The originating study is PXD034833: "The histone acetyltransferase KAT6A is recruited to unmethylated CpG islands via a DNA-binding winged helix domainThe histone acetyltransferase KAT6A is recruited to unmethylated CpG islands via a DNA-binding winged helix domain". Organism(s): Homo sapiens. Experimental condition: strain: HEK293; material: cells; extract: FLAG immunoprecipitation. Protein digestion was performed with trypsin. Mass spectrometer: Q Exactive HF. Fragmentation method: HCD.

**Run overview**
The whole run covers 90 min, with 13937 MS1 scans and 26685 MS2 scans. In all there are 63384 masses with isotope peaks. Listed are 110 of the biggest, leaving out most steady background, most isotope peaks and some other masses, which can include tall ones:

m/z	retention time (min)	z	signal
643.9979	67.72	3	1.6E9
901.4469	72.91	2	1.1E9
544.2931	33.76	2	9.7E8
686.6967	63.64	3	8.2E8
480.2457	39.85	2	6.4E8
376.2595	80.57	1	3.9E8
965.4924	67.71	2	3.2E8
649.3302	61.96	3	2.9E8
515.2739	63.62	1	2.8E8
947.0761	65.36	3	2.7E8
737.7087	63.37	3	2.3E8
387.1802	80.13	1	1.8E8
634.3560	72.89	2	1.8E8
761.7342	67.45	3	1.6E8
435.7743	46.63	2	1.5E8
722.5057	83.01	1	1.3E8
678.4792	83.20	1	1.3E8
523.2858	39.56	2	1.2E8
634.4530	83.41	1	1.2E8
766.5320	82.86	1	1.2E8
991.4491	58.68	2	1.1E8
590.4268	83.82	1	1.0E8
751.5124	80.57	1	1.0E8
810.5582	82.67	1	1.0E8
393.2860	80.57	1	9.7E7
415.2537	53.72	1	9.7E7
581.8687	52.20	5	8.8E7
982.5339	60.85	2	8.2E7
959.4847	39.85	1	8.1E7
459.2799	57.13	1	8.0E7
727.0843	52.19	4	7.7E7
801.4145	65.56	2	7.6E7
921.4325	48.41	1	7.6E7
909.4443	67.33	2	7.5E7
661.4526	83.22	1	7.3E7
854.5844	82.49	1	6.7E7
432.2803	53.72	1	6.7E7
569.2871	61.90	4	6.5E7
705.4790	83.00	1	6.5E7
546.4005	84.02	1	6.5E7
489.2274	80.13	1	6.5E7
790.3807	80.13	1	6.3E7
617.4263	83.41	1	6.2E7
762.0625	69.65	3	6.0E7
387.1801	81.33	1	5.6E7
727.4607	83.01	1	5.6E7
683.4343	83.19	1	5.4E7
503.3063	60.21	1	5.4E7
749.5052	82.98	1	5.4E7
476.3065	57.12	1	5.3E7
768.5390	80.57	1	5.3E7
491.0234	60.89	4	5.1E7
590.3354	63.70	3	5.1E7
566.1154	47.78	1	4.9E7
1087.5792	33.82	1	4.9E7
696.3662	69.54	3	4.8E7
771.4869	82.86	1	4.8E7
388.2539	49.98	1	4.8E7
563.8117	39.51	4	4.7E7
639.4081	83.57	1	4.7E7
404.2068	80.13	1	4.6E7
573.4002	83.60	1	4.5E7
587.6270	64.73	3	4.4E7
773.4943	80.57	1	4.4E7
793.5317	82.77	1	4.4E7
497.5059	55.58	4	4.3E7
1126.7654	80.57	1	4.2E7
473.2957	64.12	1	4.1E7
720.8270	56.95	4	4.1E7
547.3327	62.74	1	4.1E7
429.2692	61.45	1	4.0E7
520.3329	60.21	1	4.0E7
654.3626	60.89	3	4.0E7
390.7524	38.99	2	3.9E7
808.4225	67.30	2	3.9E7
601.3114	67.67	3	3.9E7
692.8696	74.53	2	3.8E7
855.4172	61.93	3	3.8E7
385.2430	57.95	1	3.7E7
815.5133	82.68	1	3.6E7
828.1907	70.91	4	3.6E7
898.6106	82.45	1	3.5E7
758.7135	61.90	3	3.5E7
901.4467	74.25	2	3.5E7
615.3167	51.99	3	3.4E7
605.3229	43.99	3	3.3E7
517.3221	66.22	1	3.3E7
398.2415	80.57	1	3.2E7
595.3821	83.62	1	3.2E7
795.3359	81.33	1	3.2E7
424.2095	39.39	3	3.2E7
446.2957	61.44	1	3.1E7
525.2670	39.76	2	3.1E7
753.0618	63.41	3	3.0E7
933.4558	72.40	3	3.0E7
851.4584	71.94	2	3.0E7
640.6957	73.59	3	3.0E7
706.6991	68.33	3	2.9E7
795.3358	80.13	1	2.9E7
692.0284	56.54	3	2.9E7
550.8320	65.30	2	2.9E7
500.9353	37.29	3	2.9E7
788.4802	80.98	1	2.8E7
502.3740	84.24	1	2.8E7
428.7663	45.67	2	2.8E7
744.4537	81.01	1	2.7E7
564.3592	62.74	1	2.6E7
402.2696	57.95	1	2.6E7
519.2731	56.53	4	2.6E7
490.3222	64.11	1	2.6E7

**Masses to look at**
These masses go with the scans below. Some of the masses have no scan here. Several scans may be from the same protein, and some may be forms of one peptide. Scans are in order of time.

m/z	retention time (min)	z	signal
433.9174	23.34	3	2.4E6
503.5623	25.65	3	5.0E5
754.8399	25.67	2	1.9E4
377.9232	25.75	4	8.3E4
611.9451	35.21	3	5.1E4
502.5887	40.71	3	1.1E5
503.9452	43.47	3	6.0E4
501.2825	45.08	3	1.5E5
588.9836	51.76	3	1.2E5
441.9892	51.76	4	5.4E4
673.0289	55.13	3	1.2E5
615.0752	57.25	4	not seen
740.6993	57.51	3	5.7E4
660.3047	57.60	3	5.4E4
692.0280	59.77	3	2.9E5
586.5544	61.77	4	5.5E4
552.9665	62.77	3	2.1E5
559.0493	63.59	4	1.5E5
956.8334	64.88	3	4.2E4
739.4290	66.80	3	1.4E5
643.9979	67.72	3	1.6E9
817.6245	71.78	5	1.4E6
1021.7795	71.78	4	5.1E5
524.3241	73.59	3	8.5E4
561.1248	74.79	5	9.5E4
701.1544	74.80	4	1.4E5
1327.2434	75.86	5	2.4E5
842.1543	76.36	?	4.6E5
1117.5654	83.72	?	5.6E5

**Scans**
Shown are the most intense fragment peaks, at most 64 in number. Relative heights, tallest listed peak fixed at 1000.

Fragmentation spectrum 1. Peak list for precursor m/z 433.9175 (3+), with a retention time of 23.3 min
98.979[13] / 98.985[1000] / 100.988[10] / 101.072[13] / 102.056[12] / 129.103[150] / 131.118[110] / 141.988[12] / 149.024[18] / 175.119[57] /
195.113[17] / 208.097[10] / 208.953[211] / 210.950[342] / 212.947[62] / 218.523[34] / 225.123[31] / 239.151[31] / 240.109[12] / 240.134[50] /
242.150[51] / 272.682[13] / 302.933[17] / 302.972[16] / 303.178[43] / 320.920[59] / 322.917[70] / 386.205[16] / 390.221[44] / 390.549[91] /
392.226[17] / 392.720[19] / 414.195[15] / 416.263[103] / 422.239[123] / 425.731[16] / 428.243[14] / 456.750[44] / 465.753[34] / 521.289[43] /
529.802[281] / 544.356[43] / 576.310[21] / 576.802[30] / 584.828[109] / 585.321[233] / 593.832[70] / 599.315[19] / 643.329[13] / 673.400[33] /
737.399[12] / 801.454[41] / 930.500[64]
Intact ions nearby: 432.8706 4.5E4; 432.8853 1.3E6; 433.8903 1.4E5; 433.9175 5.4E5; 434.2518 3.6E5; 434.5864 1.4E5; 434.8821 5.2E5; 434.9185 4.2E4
Ion assignments: 175.119 -> y1 | 303.178 -> y2 | 416.263 -> y3 | 544.356 -> y4 | 272.682 -> y4 2+ | 673.400 -> y5 | 801.454 -> y6 | 930.500 -> y7 | 465.753 -> y7 2+ | 529.802 -> y8 2+ | 593.832 -> y9 2+ | 242.150 -> b2 | 392.226 -> y6-H2O 2+ | 392.720 -> y6-NH3 2+ | 456.750 -> y7-H2O 2+ | 521.289 -> y8-NH3 2+ | 584.828 -> y9-H2O 2+ | 585.321 -> y9-NH3 2+ | 225.123 -> b2-NH3 | 428.243 -> prec-NH3 3+ | 386.205 -> internal QKE | 101.072 -> Imm-Q | 102.056 -> Imm-E
Peptide candidates:
1. LQKEQEKLQR [99%]

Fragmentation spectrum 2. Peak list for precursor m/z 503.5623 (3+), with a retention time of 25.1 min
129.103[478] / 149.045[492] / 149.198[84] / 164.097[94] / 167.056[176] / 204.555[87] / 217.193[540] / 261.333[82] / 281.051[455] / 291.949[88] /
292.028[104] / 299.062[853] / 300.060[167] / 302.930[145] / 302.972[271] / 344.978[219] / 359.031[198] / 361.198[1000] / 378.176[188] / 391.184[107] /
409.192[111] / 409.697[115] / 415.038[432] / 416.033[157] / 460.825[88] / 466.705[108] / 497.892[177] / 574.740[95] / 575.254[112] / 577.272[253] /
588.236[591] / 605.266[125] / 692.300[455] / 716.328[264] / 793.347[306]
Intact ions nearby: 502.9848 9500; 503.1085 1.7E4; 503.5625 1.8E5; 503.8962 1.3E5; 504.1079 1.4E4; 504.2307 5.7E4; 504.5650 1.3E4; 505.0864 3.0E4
Ion assignments: 361.198 -> y2 | 577.272 -> y4 | 692.300 -> y5 | 793.347 -> y6 | 588.236 -> b5 | 716.328 -> b6 | 409.192 -> b7 2+ | 466.705 -> b8 2+ | 574.740 -> b10 2+ | 497.892 -> prec-NH3 3+ | 409.697 -> b7 2+ M+1
Peptide candidates:
1. NRDSDKTDTDWR [90%]

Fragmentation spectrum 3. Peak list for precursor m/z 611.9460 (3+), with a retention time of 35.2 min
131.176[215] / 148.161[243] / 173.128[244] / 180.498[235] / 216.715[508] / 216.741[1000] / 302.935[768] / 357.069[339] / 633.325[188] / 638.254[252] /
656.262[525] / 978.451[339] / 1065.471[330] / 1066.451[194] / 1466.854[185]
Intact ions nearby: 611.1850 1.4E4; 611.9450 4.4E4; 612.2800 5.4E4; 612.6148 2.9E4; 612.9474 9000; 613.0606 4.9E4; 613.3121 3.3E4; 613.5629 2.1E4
Ion assignments: 633.325 -> y5 | 978.451 -> y9 | 1065.471 -> y10 | 656.262 -> b7 | 638.254 -> b7-H2O
Peptide candidates:
1. HASDASSISGSSNTEEVR [60%]
2. something else [40%]

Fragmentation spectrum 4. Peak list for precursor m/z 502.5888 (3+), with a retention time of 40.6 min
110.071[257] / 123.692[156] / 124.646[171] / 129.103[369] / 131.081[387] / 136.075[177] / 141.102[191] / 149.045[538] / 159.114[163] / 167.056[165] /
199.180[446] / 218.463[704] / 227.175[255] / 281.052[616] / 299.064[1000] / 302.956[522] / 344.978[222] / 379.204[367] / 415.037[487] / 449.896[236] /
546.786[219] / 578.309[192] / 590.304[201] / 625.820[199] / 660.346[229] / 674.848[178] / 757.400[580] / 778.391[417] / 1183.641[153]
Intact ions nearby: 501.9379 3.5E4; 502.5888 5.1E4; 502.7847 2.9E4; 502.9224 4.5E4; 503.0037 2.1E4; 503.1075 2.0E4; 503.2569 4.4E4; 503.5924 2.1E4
Ion assignments: 660.346 -> y6 | 757.400 -> y7 | 379.204 -> y7 2+ | 546.786 -> y10 2+ | 590.304 -> y11 2+ | 625.820 -> y12 2+ | 449.896 -> y13 3+ | 131.081 -> a2 | 110.071 -> Imm-H
Peptide candidates:
1. SAPASPTHPGLMSPR [90%]

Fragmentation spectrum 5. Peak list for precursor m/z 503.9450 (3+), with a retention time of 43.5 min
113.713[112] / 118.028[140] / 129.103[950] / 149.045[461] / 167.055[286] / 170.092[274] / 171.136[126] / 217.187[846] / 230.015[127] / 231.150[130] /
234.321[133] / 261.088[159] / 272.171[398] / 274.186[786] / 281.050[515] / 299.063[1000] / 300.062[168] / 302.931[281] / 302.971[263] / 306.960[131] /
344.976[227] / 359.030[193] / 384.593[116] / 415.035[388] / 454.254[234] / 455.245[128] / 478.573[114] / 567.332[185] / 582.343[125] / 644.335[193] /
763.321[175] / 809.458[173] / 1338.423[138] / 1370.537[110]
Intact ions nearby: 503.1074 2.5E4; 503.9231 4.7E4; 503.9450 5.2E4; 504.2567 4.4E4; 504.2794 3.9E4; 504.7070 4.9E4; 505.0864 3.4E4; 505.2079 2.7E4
Ion assignments: 454.254 -> y4 | 567.332 -> y5 | 809.458 -> y7 | 261.088 -> b2
Peptide candidates:
1. MEIAKQELIAHAR [90%]

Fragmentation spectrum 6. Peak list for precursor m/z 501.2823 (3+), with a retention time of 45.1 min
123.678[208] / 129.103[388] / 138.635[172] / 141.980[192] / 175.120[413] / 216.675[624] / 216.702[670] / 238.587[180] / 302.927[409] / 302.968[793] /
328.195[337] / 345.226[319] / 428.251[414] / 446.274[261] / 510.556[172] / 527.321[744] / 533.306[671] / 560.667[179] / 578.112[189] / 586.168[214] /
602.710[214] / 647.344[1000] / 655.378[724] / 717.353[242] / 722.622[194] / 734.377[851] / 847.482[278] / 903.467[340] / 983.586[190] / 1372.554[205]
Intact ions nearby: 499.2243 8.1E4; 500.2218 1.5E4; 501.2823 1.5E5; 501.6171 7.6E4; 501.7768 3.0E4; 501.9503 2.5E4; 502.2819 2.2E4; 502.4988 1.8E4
Ion assignments: 175.120 -> y1 | 345.226 -> y3 | 446.274 -> y4 | 533.306 -> y5 | 647.344 -> y6 | 734.377 -> y7 | 428.251 -> b4 | 527.321 -> b5 | 655.378 -> b6 | 328.195 -> b6 2+ | 717.353 -> y7-NH3
Peptide candidates:
1. KIDAVQLSNSTVAR [99%]

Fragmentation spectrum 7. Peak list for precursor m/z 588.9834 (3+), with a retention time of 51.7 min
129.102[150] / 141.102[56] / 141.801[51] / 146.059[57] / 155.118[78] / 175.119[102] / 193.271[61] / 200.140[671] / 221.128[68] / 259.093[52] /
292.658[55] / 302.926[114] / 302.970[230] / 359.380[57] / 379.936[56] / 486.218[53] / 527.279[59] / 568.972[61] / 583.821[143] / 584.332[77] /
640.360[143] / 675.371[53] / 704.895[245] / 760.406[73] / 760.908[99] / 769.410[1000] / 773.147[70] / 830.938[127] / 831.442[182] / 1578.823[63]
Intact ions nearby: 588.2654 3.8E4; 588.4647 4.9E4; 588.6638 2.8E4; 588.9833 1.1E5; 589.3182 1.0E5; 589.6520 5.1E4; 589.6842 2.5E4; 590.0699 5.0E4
Ion assignments: 175.119 -> y1 | 527.279 -> y9 2+ | 583.821 -> y10 2+ | 640.360 -> y11 2+ | 704.895 -> y12 2+ | 769.410 -> y13 2+ | 486.218 -> b4 | 760.406 -> y13-H2O 2+ | 760.908 -> y13-NH3 2+ | 200.140 -> a2 | 259.093 -> internal EE
Peptide candidates:
1. NIEEILTARGEQVHR [90%]

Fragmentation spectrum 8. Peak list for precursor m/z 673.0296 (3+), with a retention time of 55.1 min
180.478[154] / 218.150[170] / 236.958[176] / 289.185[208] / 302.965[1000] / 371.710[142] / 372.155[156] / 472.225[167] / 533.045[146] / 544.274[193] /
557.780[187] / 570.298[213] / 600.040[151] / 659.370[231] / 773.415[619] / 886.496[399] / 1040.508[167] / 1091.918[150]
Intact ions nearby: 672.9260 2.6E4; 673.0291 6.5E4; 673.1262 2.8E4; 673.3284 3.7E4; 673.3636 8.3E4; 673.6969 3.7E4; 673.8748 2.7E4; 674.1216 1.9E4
Ion assignments: 218.150 -> y2 | 289.185 -> y3 | 659.370 -> y6 | 886.496 -> y8 | 773.415 -> b7 | 472.225 -> b4-NH3 | 570.298 -> b5-H2O | 557.780 -> b11-NH3 2+
Peptide candidates:
1. QNFVVKGDSGVLNEQIAAK [90%]

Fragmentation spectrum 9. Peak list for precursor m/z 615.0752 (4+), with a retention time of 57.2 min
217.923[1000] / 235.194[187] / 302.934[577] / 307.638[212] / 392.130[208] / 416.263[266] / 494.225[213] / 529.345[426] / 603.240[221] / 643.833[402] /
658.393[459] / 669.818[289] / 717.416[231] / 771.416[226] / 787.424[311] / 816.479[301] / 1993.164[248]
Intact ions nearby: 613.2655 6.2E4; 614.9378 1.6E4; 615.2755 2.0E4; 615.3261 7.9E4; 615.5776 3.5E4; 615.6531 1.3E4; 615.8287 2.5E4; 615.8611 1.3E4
Ion assignments: 416.263 -> y3 | 529.345 -> y4 | 658.393 -> y5 | 787.424 -> y6 | 643.833 -> b11 2+ | 771.416 -> b14 2+
Peptide candidates:
1. KVNTLQEEKSELAAEEEIQLR [90%]

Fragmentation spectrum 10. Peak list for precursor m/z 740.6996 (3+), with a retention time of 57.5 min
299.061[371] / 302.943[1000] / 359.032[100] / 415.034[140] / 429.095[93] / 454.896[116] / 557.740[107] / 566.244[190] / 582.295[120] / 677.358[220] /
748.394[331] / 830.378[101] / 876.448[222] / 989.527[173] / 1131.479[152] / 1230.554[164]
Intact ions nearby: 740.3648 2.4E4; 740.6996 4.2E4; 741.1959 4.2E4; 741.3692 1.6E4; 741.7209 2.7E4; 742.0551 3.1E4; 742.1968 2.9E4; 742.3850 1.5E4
Ion assignments: 677.358 -> y6 | 748.394 -> y7 | 876.448 -> y8 | 989.527 -> y9 | 1131.479 -> b11 | 566.244 -> b11 2+ | 1230.554 -> b12
Peptide candidates:
1. SGEARDWSNGAVLQASSQLSR picked at isotope +1 [90%]

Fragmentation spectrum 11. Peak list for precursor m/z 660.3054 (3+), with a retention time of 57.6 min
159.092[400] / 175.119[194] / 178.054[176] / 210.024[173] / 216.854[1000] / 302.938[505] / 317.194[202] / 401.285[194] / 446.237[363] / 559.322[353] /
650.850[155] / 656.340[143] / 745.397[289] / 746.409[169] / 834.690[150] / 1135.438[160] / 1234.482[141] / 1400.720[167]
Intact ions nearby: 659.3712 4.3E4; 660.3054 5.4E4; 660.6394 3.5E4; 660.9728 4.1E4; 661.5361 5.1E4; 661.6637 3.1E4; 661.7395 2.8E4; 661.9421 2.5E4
Ion assignments: 175.119 -> y1 | 317.194 -> y3 | 446.237 -> y4 | 559.322 -> y5 | 745.397 -> y6 | 1400.720 -> y12 | 1135.438 -> b10 | 159.092 -> Imm-W
Peptide candidates:
1. GTEMC(cam)PKSEDVWLEAAR [90%]

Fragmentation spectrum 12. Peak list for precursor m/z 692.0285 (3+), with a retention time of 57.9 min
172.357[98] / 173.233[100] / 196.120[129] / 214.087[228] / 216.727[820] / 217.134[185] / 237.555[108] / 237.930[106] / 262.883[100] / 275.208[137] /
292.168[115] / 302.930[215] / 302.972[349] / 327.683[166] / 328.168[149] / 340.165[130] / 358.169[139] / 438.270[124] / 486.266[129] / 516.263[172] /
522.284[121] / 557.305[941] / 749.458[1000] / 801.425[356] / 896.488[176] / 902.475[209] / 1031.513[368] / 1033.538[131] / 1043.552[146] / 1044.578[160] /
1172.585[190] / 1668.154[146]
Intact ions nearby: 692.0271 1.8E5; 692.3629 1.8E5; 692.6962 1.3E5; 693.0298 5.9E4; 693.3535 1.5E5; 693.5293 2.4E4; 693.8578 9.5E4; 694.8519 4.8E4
Ion assignments: nothing assigned
Peptide candidates: none found

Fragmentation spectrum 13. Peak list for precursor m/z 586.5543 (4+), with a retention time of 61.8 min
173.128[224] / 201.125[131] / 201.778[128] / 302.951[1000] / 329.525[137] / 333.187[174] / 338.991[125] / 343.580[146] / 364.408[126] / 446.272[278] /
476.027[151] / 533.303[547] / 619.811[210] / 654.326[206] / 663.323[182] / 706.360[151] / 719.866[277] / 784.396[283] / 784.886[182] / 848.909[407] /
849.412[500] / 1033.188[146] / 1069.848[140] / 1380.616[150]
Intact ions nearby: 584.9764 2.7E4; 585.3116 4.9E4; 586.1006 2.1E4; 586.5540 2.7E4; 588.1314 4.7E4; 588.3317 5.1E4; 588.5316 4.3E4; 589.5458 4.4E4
Ion assignments: 333.187 -> y3 | 446.272 -> y4 | 533.303 -> y5 | 619.811 -> b11 2+ | 663.323 -> b12 2+ | 719.866 -> b13 2+ | 784.396 -> b14 2+ | 848.909 -> b15 2+ | 654.326 -> b12-H2O 2+ | 173.128 -> internal LS-CO | 201.125 -> internal LS | 849.412 -> b15 2+ M+1
Peptide candidates:
1. DRGPESRPTELSLEELSISAR picked at isotope +1 [90%]

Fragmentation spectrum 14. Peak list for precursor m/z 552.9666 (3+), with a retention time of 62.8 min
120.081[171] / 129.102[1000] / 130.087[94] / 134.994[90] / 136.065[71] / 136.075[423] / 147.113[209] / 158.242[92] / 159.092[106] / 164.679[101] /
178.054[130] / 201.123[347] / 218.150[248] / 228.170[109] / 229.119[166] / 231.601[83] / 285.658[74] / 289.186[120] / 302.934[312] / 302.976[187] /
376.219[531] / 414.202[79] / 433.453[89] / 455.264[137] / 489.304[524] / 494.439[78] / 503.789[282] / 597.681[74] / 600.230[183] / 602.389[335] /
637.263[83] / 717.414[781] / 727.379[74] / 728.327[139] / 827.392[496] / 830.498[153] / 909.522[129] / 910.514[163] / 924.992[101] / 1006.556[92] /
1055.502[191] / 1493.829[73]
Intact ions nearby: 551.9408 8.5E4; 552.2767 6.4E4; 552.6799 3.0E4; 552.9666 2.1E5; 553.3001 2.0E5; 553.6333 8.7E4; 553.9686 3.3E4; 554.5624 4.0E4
Ion assignments: 147.113 -> y1 | 218.150 -> y2 | 289.186 -> y3 | 376.219 -> y4 | 489.304 -> y5 | 602.389 -> y6 | 717.414 -> y7 | 830.498 -> y8 | 228.170 -> b2 | 827.392 -> b7 | 414.202 -> b7 2+ | 1055.502 -> b9 | 129.102 -> y1-H2O | 130.087 -> y1-NH3 | 201.123 -> y2-NH3 | 229.119 -> internal DI | 136.075 -> Imm-Y
Peptide candidates:
1. VKYGYTDIDLLSAAK [99%]

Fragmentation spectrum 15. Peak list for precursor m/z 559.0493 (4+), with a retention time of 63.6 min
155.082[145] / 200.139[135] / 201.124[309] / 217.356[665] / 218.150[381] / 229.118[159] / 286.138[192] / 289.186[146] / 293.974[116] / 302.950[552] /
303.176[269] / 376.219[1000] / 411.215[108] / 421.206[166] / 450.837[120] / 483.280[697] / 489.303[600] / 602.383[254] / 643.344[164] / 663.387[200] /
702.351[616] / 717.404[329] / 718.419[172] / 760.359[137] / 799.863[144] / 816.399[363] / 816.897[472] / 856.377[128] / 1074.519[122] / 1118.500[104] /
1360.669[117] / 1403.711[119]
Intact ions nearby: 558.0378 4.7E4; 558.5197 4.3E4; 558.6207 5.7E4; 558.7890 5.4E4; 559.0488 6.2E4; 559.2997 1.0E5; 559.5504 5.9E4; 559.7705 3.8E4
Relative to scan 14, this peptide measures about 576.29 Da heavier. Recurring here: that scan's y2, y3, y4, y5, y6 and y7. Shifted by that mass, divided by the ion's charge: scan 14's b7 2+ to 702.351 (b12 2+ here).
Ion assignments: 218.150 -> y2 | 289.186 -> y3 | 376.219 -> y4 | 489.303 -> y5 | 602.383 -> y6 | 717.404 -> y7 | 286.138 -> b3 | 702.351 -> b12 2+ | 816.399 -> b14 2+ | 200.139 -> y2-H2O | 201.124 -> y2-NH3 | 229.118 -> internal DI | 816.897 -> b14 2+ M+1
Peptide candidates:
1. IGDYKVKYGYTDIDLLSAAK [90%]

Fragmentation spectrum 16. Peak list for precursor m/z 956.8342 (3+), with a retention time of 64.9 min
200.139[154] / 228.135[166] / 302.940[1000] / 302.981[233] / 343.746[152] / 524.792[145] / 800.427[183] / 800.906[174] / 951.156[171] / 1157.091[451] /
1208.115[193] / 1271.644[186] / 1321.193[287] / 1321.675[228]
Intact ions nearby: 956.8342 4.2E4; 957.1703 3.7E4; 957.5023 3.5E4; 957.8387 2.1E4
Ion assignments: 800.427 -> y8 | 800.906 -> y15 2+ | 1157.091 -> y22 2+ | 1271.644 -> y24 2+ | 1321.193 -> y25 2+ | 228.135 -> b2 | 200.139 -> a2 | 951.156 -> prec-NH3 3+
Peptide candidates:
1. QVVQTPNTVLSTPFRTPSN(deam)GAEGLTPR [60%]
2. something else [40%]

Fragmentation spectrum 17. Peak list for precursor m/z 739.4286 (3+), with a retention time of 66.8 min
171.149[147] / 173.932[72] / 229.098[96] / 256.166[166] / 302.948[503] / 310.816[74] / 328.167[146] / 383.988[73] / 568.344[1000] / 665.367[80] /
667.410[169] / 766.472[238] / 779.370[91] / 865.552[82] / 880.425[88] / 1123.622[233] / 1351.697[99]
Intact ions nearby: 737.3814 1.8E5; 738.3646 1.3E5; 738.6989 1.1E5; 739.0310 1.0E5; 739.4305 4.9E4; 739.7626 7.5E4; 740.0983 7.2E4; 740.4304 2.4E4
Ion assignments: 568.344 -> y6 | 667.410 -> y7 | 766.472 -> y8 | 865.552 -> y9 | 256.166 -> b3 | 1123.622 -> b11 | 229.098 -> internal PM | 328.167 -> internal VPM
Peptide candidates:
1. AAILETAPKEVPMVVVPPVGAK [90%]

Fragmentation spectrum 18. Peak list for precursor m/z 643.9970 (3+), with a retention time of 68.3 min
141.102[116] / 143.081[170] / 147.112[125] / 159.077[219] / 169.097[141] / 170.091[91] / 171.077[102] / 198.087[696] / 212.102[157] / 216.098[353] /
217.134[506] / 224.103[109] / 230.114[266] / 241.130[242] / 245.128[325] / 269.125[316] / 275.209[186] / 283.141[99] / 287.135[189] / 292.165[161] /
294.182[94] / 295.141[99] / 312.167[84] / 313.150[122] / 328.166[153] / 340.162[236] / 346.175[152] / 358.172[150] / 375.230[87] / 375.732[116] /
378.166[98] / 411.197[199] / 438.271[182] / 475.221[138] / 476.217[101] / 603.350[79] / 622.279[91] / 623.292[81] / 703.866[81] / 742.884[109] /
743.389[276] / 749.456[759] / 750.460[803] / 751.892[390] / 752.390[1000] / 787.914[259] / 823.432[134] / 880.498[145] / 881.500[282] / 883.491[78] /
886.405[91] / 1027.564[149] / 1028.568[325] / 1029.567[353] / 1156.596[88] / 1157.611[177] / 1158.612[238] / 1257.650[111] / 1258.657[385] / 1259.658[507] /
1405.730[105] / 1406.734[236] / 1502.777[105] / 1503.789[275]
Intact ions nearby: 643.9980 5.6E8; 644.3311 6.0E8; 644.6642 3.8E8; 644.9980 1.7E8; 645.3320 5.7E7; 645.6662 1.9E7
Ion assignments: nothing assigned
Peptide candidates: no peptide assigned

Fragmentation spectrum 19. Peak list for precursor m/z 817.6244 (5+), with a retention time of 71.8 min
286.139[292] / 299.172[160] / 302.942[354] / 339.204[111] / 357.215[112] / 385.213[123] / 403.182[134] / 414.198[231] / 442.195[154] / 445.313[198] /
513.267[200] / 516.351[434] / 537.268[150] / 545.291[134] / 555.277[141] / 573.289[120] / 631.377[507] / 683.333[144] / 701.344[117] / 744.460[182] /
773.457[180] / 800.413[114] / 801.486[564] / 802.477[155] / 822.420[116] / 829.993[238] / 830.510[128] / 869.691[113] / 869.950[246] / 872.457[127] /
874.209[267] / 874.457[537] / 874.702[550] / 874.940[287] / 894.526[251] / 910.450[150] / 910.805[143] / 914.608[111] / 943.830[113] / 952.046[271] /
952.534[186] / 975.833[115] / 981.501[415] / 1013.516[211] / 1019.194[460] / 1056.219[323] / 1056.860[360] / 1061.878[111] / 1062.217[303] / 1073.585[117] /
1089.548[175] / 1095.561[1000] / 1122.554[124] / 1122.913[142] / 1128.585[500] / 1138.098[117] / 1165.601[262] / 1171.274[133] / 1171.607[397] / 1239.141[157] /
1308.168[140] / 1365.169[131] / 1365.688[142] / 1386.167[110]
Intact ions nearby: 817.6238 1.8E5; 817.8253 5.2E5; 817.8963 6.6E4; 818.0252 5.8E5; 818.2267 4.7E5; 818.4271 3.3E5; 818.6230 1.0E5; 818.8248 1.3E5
Ion assignments: 445.313 -> y4 | 516.351 -> y5 | 631.377 -> y6 | 744.460 -> y7 | 801.486 -> y8 | 773.457 -> y14 2+ | 829.993 -> y15 2+ | 894.526 -> y16 2+ | 952.046 -> y17 2+ | 1073.585 -> y19 2+ | 1138.098 -> y20 2+ | 1239.141 -> y22 2+ | 910.450 -> y24 3+ | 981.501 -> y26 3+ | 1019.194 -> y27 3+ | 1061.878 -> y28 3+ | 1095.561 -> y29 3+ | 1128.585 -> y30 3+ | 1171.274 -> y31 3+ | 403.182 -> b4 | 573.289 -> b6 | 701.344 -> b7 | 800.413 -> b8 | 442.195 -> b5-H2O | 555.277 -> b6-H2O | 683.333 -> b7-H2O | 545.291 -> a6 | 286.139 -> internal DGL | 299.172 -> internal GLQ | 414.198 -> internal DGLQ | 1062.217 -> y28 3+ M+1 | 1171.607 -> y31 3+ M+1
Peptide candidates:
1. STVDGLQVTQLNVDHTTENEDELFRLSQLGLDAGKIK [99%]

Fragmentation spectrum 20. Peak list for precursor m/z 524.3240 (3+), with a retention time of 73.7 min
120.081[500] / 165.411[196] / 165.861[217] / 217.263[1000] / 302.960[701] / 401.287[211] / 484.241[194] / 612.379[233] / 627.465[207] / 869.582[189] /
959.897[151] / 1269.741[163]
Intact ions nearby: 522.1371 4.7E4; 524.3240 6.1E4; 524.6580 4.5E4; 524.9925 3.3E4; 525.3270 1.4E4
Ion assignments: 401.287 -> y3 | 627.465 -> y5 | 869.582 -> y7 | 612.379 -> y10 2+ | 484.241 -> internal PEKE | 120.081 -> Imm-F
Peptide candidates:
1. ISFPEKELLLLIR [90%]

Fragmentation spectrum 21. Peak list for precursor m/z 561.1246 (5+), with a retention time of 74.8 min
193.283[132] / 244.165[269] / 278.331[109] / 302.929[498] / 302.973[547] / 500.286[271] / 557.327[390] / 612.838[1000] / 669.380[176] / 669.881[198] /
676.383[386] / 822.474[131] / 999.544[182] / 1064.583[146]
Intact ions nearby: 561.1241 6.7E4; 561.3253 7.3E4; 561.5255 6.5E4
Ion assignments: 244.165 -> y2 | 822.474 -> y7 | 676.383 -> y12 2+ | 999.544 -> b8 | 500.286 -> b8 2+ | 612.838 -> b10 2+ | 669.380 -> b11 2+ | 669.881 -> b11 2+ M+1
Peptide candidates:
1. VKEERPLFPQILSSIELLQHSLPK [90%]

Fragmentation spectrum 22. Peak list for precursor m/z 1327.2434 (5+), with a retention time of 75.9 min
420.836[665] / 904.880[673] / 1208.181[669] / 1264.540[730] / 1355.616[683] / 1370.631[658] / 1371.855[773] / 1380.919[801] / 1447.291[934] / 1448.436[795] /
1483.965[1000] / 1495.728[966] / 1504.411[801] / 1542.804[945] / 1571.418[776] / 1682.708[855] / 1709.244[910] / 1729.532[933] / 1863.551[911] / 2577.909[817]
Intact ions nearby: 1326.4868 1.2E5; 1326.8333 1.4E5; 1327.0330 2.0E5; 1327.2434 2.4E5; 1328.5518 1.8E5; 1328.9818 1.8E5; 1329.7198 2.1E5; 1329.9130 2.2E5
Ion assignments: nothing assigned
Peptide candidates: no confident match

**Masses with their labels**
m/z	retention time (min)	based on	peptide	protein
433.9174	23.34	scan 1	LQKEQEKLQR	EIF4B
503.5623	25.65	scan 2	NRDSDKTDTDWR	EIF4B
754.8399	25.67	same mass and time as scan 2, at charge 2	NRDSDKTDTDWR	EIF4B
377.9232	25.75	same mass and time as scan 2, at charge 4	NRDSDKTDTDWR	EIF4B
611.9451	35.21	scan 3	HASDASSISGSSNTEEVR (uncertain)	ZBTB24, if the peptide is right
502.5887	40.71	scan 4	SAPASPTHPGLMSPR	FOXK1
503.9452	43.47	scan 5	MEIAKQELIAHAR	TUBGCP6
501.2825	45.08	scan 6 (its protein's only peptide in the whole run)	KIDAVQLSNSTVAR	ZBED5 (rests on one peptide)
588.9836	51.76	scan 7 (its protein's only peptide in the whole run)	NIEEILTARGEQVHR	DNLZ (rests on one peptide)
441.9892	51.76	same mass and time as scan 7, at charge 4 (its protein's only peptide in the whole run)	NIEEILTARGEQVHR	DNLZ (rests on one peptide)
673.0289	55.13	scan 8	QNFVVKGDSGVLNEQIAAK	ZBTB24
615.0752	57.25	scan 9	KVNTLQEEKSELAAEEEIQLR	ZBTB24
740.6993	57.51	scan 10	SGEARDWSNGAVLQASSQLSR picked at isotope +1	GATAD2A
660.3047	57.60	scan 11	GTEMC(cam)PKSEDVWLEAAR	PRPF6
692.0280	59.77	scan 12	no label	-
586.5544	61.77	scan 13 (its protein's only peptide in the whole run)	DRGPESRPTELSLEELSISAR picked at isotope +1	CABIN1 (rests on one peptide)
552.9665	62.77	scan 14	VKYGYTDIDLLSAAK	TAB1
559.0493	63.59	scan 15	IGDYKVKYGYTDIDLLSAAK	TAB1
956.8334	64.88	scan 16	QVVQTPNTVLSTPFRTPSN(deam)GAEGLTPR (uncertain)	CDC5L, if the peptide is right
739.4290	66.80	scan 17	AAILETAPKEVPMVVVPPVGAK	RRBP1
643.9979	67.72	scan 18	no label	-
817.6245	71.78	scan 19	STVDGLQVTQLNVDHTTENEDELFRLSQLGLDAGKIK	TAB1
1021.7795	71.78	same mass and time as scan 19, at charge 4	STVDGLQVTQLNVDHTTENEDELFRLSQLGLDAGKIK	TAB1
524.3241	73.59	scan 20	ISFPEKELLLLIR	DCAF1
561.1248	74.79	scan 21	VKEERPLFPQILSSIELLQHSLPK	RAF1
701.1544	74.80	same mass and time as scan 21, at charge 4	VKEERPLFPQILSSIELLQHSLPK	RAF1
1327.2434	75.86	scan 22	no label	-
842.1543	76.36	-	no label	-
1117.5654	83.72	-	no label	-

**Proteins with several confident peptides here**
- Scans 1 and 2: 2 peptides of Eukaryotic translation initiation factor 4B (EIF4B, P23588). These scans cover residues 189-200 and 380-389 of its 611 residues.
- Scans 8 and 9: 2 peptides of Zinc finger and BTB domain-containing protein 24 (ZBTB24, O43167). These scans cover residues 167-187 and 196-214 of its 697 residues. Scan 3 may belong here too.
- Scans 14, 15 and 19: 3 peptides of TGF-beta-activated kinase 1 and MAP3K7-binding protein 1 (TAB1, Q15750). These scans cover residues 193-229 and 243-262 of its 504 residues.